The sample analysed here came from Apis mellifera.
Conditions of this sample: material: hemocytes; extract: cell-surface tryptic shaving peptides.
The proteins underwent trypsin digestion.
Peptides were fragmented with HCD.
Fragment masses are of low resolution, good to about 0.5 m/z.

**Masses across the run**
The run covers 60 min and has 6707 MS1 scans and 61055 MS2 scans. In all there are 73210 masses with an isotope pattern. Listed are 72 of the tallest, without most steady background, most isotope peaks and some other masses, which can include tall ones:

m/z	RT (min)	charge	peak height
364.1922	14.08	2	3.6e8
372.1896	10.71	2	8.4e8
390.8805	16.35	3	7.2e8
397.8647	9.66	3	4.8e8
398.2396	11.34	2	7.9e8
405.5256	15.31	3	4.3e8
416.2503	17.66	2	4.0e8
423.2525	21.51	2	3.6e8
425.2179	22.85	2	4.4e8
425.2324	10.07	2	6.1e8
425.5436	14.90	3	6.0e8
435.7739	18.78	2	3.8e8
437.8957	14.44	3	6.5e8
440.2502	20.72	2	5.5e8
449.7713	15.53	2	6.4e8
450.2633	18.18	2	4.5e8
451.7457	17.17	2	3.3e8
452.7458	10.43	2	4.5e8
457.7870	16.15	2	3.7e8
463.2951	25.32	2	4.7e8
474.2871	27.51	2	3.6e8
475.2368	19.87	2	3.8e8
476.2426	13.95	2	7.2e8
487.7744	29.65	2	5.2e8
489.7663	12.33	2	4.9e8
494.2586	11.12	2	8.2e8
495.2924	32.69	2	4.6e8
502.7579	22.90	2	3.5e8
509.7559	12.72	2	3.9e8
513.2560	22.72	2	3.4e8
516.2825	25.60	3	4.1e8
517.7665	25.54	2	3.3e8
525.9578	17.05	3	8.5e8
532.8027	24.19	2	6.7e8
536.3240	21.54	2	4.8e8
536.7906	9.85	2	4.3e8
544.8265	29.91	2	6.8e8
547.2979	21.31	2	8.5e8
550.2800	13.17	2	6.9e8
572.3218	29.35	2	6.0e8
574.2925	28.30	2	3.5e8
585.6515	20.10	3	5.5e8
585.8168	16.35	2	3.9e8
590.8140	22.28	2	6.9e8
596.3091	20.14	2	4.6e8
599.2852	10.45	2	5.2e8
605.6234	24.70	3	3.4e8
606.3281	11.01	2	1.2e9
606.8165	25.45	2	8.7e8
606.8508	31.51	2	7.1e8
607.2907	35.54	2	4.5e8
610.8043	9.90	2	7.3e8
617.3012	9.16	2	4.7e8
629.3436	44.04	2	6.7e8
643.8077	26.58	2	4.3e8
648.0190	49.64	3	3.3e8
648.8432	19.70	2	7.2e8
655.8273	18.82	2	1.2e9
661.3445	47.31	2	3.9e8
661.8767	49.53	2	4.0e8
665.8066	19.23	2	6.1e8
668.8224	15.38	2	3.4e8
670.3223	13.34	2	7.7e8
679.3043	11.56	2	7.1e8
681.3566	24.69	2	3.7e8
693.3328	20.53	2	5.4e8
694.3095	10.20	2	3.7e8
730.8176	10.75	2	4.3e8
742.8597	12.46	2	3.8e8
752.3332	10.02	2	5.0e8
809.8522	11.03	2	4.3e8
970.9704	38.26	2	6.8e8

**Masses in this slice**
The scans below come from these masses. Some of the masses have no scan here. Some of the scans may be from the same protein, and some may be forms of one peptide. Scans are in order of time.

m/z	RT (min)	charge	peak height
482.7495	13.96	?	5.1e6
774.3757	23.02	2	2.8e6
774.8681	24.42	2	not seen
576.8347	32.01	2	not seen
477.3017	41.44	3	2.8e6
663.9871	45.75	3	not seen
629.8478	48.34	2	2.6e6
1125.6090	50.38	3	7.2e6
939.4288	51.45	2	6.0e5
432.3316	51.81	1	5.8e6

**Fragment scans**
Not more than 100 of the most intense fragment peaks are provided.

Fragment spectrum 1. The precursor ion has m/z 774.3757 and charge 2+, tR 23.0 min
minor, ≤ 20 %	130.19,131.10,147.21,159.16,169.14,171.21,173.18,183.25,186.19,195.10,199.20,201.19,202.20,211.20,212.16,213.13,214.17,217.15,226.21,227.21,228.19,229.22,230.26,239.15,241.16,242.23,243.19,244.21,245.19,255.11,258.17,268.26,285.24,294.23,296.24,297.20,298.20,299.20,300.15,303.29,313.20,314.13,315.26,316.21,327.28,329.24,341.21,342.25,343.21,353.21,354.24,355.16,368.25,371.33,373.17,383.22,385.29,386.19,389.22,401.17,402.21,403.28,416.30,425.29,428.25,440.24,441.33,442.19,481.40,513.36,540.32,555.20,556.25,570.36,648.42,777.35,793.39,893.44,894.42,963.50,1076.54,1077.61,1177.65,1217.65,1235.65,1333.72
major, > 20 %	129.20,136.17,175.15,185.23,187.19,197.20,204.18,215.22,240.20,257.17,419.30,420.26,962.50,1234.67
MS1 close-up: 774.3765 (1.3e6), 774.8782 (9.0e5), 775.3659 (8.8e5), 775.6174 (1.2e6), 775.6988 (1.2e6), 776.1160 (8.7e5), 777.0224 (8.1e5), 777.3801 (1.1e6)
Fragment assignments: y1 +R = 175.15; y3 +PF = 419.30; y5 +ND = 648.42; y6 +E = 777.35; y8 +GQ = 962.50; y9 +N = 1076.54; y10 +T = 1177.65; y11 +G = 1234.67; y12 +V = 1333.72; b2 +LT = 215.22; b3 +V = 314.13; b4 +G = 371.33; y3-H2O = 401.17; y11-NH3 = 1217.65; b2-H2O = 197.20; b3-H2O = 296.24; b4-H2O = 353.21; a2 = 187.19; a4 = 343.21; y3 M+1 = 420.26; y8 M+1 = 963.50; y9 M+1 = 1077.61; y11 M+1 = 1235.65
Best candidate: LTVGTNGQENDPFR
Match confidence: 0.99
Not ruled out: none in contention
From: Protein FAM8A1 (409005, A0A7M7TEU9)

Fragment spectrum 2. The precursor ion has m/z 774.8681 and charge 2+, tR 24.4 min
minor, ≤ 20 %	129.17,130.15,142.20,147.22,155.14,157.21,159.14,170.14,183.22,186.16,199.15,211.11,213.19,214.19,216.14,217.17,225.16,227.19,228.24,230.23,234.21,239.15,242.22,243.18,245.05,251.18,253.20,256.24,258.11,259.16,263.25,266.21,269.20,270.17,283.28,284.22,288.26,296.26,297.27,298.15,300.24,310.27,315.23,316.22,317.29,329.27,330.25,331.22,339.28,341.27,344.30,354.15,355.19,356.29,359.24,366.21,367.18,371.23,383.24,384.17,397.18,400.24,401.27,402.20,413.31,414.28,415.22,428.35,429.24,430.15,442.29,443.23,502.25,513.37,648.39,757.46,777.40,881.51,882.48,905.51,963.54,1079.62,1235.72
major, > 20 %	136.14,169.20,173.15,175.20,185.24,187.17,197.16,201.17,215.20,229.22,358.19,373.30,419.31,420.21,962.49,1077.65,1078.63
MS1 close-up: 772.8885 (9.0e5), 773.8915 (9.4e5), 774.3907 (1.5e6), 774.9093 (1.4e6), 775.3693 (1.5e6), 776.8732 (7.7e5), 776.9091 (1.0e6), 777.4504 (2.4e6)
Against scan 1, this peptide measures about 0.98 Da heavier. Shared peaks include scan 1's b2, b4, y1, y3, y5, y6 and y8.
Fragment assignments: y1 +R = 175.20; y3 +PF = 419.31; y5 +ND = 648.39; y6 +E = 777.40; y7 +Q = 905.51; y8 +G = 962.49; y9 +N(deam) = 1077.65; y11 +GT = 1235.72; b2 +LT = 215.20; b4 +VG = 371.23; y1-H2O = 157.21; b2-H2O = 197.16; b3-H2O = 296.26; a2 = 187.17; y3 M+1 = 420.21; y8 M+1 = 963.54; y9 M+1 = 1078.63
Best candidate: LTVGTN(deam)GQENDPFR
Match confidence: 0.98
Not ruled out: none in contention
From: Protein FAM8A1 (409005, A0A7M7TEU9)

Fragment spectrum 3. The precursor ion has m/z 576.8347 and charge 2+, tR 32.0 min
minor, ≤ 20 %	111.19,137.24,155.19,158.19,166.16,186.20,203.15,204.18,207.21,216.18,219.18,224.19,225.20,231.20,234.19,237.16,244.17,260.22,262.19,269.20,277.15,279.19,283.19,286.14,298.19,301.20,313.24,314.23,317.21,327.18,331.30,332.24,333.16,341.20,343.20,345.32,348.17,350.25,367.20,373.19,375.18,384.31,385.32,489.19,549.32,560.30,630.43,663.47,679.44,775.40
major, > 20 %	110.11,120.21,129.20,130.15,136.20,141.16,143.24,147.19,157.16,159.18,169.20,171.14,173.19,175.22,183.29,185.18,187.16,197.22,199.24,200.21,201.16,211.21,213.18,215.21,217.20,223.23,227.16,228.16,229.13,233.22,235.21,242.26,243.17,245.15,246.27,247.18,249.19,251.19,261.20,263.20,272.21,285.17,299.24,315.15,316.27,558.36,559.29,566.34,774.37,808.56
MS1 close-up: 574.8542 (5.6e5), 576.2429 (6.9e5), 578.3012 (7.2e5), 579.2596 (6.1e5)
Fragment assignments: y1 +K = 147.19; y2 +V = 246.27; y3 +V = 345.32; b2 +HI = 251.19; b5 +DSL = 566.34; b6 +L = 679.44; b7 +E = 808.56; y1-H2O = 129.20; b2-H2O = 233.22; b3-H2O = 348.17; a2 = 223.23
Best candidate: HIDSLLEVVK
Match confidence: 0.99
Not ruled out: none in contention
From: Malic enzyme (LOC411813, A0A7M7R5R9)

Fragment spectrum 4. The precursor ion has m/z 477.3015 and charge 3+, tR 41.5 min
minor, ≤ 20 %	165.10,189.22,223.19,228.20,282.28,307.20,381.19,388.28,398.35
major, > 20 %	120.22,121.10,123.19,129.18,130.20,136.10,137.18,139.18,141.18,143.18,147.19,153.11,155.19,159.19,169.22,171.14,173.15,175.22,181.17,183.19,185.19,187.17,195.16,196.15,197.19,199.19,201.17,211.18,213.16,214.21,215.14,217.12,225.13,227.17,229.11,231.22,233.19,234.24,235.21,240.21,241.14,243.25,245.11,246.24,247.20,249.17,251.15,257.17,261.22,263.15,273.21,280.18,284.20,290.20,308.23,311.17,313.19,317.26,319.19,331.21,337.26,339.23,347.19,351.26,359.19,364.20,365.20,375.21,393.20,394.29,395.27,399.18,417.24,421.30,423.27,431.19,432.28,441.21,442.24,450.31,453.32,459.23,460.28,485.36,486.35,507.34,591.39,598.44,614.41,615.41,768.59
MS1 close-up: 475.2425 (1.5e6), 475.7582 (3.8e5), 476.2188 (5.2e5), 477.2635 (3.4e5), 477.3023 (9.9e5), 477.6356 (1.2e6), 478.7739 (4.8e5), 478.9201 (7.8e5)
Fragment assignments: y1 +K = 147.19; y2 +V = 246.24; y3 +A = 317.26; y4 +A = 388.28; y5 +P = 485.36; y6 +L = 598.44; y8 +GL = 768.59; y9^2+ +H = 453.32; b8^2+ = 417.24; y1-H2O = 129.18; b3-H2O = 337.26; b5-H2O = 507.34; a2 = 214.21; y5 M+1 = 486.35
Best candidate: QILGIHGLLPAAVK
Match confidence: 0.99
Not ruled out: none in contention
From: Malic enzyme (LOC411813, A0A7M7R5R9)

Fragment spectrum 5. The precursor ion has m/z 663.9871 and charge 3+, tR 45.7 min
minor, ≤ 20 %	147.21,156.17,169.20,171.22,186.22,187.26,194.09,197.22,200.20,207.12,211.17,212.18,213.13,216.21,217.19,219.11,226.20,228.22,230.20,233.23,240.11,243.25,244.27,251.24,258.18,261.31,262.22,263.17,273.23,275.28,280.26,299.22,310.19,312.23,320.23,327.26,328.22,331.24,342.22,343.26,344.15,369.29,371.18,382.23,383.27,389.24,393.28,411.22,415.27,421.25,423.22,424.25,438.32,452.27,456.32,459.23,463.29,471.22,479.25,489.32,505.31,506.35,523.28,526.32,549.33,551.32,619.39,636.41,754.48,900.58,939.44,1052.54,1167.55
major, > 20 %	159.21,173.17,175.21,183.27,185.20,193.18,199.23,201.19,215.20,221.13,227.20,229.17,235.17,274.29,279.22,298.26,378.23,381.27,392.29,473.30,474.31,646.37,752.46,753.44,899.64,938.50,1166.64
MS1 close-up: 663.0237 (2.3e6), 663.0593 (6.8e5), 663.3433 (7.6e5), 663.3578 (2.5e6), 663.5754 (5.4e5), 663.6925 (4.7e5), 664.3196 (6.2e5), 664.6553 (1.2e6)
Fragment assignments: y1 +R = 175.21; y2 +V = 274.29; y3 +D = 389.24; y4 +H = 526.32; y6 +PE = 752.46; y9 +NNW = 1166.64; b2 +GY = 221.13; b3 +V = 320.23; b15-H2O^2+ = 899.64; a2 = 193.18; y7 or b8 = 938.50; y8 or b9 = 1052.54; Imm-W = 159.21; y6 M+1 = 753.44; y9 M+1 = 1167.55
Best candidate: GYVYDILNNWPEHDVR
Match confidence: 0.99
Not ruled out: none in contention
From: Malic enzyme (LOC411813, A0A7M7R5R9)

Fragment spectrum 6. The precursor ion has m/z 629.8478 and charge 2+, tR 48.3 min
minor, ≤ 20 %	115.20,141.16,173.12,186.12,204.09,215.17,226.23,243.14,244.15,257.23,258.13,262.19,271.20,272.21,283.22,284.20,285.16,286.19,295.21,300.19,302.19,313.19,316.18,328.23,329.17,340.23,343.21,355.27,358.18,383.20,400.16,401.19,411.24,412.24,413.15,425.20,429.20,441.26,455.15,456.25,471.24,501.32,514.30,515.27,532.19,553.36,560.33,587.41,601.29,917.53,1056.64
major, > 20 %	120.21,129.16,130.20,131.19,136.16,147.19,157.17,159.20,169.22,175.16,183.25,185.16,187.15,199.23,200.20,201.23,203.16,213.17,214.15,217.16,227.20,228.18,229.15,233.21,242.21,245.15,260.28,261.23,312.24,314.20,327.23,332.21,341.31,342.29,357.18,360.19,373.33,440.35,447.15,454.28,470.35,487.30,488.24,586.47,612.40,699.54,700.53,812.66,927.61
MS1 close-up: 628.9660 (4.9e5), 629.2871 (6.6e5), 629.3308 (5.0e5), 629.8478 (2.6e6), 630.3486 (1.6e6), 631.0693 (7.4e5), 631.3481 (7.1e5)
Fragment assignments: y1 +K = 147.19; y2 +L = 260.28; y3 +L = 373.33; y4 +N = 487.30; y5 +V = 586.47; y6 +L = 699.54; y7 +L = 812.66; y8 +D = 927.61; y9 +E = 1056.64; b2 +SD = 203.16; b3 +E = 332.21; b4 +D = 447.15; b5 +L = 560.33; y1-H2O = 129.16; y2-H2O = 242.21; y4-NH3 = 470.35; b2-H2O = 185.16; b3-H2O = 314.20; b4-H2O = 429.20; a2 = 175.16; y4 M+1 = 488.24; y5 M+1 = 587.41; y6 M+1 = 700.53
Best candidate: SDEDLLVNLLK
Match confidence: 0.99
Not ruled out: none in contention
From: Proteasome inhibitor PI31 subunit (409668, A0A7M7R730)

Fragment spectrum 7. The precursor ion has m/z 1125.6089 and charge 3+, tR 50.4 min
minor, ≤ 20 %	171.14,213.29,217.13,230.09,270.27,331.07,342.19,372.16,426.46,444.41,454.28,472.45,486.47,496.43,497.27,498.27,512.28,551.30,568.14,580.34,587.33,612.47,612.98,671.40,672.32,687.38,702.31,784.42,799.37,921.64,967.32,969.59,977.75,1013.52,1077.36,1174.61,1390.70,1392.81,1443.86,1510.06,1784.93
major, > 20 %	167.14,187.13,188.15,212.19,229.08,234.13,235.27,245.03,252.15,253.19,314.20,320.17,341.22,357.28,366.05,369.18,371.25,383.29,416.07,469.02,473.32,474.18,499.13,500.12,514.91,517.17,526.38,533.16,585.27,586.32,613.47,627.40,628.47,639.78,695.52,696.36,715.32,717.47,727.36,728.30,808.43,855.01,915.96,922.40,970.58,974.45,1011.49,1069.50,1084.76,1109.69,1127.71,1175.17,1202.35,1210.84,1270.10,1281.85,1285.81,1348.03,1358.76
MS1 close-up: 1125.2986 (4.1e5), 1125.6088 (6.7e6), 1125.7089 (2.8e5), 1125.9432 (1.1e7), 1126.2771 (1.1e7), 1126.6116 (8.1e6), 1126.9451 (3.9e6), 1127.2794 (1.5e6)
Fragment assignments: no ion series assigned
Best candidate: none found

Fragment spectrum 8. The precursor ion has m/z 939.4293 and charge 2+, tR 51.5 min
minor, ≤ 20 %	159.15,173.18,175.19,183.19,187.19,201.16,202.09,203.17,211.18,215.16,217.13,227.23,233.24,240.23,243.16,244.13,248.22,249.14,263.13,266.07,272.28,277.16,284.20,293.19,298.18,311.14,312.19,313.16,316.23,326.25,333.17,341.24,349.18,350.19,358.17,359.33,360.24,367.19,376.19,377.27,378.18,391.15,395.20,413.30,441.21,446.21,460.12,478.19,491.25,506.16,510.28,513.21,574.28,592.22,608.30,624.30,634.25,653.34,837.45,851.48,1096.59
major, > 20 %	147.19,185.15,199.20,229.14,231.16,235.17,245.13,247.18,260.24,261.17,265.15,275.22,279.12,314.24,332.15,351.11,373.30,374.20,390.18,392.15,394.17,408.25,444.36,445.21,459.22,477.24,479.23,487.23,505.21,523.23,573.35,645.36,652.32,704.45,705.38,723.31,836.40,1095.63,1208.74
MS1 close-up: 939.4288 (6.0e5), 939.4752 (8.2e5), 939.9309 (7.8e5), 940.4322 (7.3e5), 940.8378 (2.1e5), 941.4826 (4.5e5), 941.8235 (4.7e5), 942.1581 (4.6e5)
Fragment assignments: y1 +K = 147.19; y2 +I = 260.24; y3 +I = 373.30; y4 +A = 444.36; y5 +E = 573.35; y6 +M = 704.45; y7 +F = 851.48; y9 +DE = 1095.63; y10 +L = 1208.74; b2 +EY = 293.19; b3 +D = 408.25; b4 +D = 523.23; b2-H2O = 275.22; b3-H2O = 390.18; b4-H2O = 505.21; b5-H2O = 652.32; a2 = 265.15; b3-H2O M+1 = 391.15; b4-H2O M+1 = 506.16; y9 M+1 = 1096.59
Best candidate: EYDDFLDEFMEAIIK
Match confidence: 0.99
Not ruled out: none in contention
From: Malic enzyme (LOC411813, A0A7M7R5R9)

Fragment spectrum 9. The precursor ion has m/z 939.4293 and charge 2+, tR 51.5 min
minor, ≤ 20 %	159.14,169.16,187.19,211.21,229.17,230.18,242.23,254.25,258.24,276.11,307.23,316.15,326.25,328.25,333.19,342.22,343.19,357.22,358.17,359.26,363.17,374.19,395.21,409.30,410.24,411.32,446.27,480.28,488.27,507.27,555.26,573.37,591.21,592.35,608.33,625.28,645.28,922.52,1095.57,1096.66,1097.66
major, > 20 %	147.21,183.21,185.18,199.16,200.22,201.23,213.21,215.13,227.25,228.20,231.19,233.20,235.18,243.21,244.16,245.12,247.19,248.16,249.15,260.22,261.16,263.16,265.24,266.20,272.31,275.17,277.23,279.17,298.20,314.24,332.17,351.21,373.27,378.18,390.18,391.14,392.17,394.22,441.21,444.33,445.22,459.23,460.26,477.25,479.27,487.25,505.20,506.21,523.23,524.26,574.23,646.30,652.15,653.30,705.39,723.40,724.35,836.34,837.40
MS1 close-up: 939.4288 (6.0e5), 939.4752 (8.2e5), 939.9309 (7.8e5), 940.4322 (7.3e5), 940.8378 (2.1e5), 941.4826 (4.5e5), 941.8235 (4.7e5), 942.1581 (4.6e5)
Same precursor as scan 8 and at about the same time. Shared peaks include scan 8's b4, y1, y2, y3, y4, y5 and y9.
Fragment assignments: y1 +K = 147.21; y2 +I = 260.22; y3 +I = 373.27; y4 +A = 444.33; y5 +E = 573.37; y9 = 1095.57; b4 = 523.23; y2-H2O = 242.23; b2-H2O = 275.17; b3-H2O = 390.18; b4-H2O = 505.20; b5-H2O = 652.15; a2 = 265.24; b3-H2O M+1 = 391.14; b4-H2O M+1 = 506.21
Best candidate: EYDDFLDEFMEAIIK
Match confidence: 0.99
Not ruled out: none in contention
From: Malic enzyme (LOC411813, A0A7M7R5R9)

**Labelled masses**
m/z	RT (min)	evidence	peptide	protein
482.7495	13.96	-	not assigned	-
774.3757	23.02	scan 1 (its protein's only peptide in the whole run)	LTVGTNGQENDPFR	Protein FAM8A1 (A0A7M7TEU9) (rests on one peptide)
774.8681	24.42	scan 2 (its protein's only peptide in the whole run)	LTVGTN(deam)GQENDPFR	Protein FAM8A1 (A0A7M7TEU9) (rests on one peptide)
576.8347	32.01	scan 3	HIDSLLEVVK	Malic enzyme (A0A7M7R5R9)
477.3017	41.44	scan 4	QILGIHGLLPAAVK	Malic enzyme (A0A7M7R5R9)
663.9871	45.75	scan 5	GYVYDILNNWPEHDVR	Malic enzyme (A0A7M7R5R9)
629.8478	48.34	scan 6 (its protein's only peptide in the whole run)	SDEDLLVNLLK	Proteasome inhibitor PI31 subunit (A0A7M7R730) (rests on one peptide)
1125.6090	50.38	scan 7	not assigned	-
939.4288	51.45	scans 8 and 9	EYDDFLDEFMEAIIK	Malic enzyme (A0A7M7R5R9)
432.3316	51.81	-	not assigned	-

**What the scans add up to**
- Scans 3, 4, 5, 8 and 9: 4 peptides of Malic enzyme (LOC411813, A0A7M7R5R9). These scans cover residues 110-123, 205-220, 294-308 and 436-445 of its 637 residues.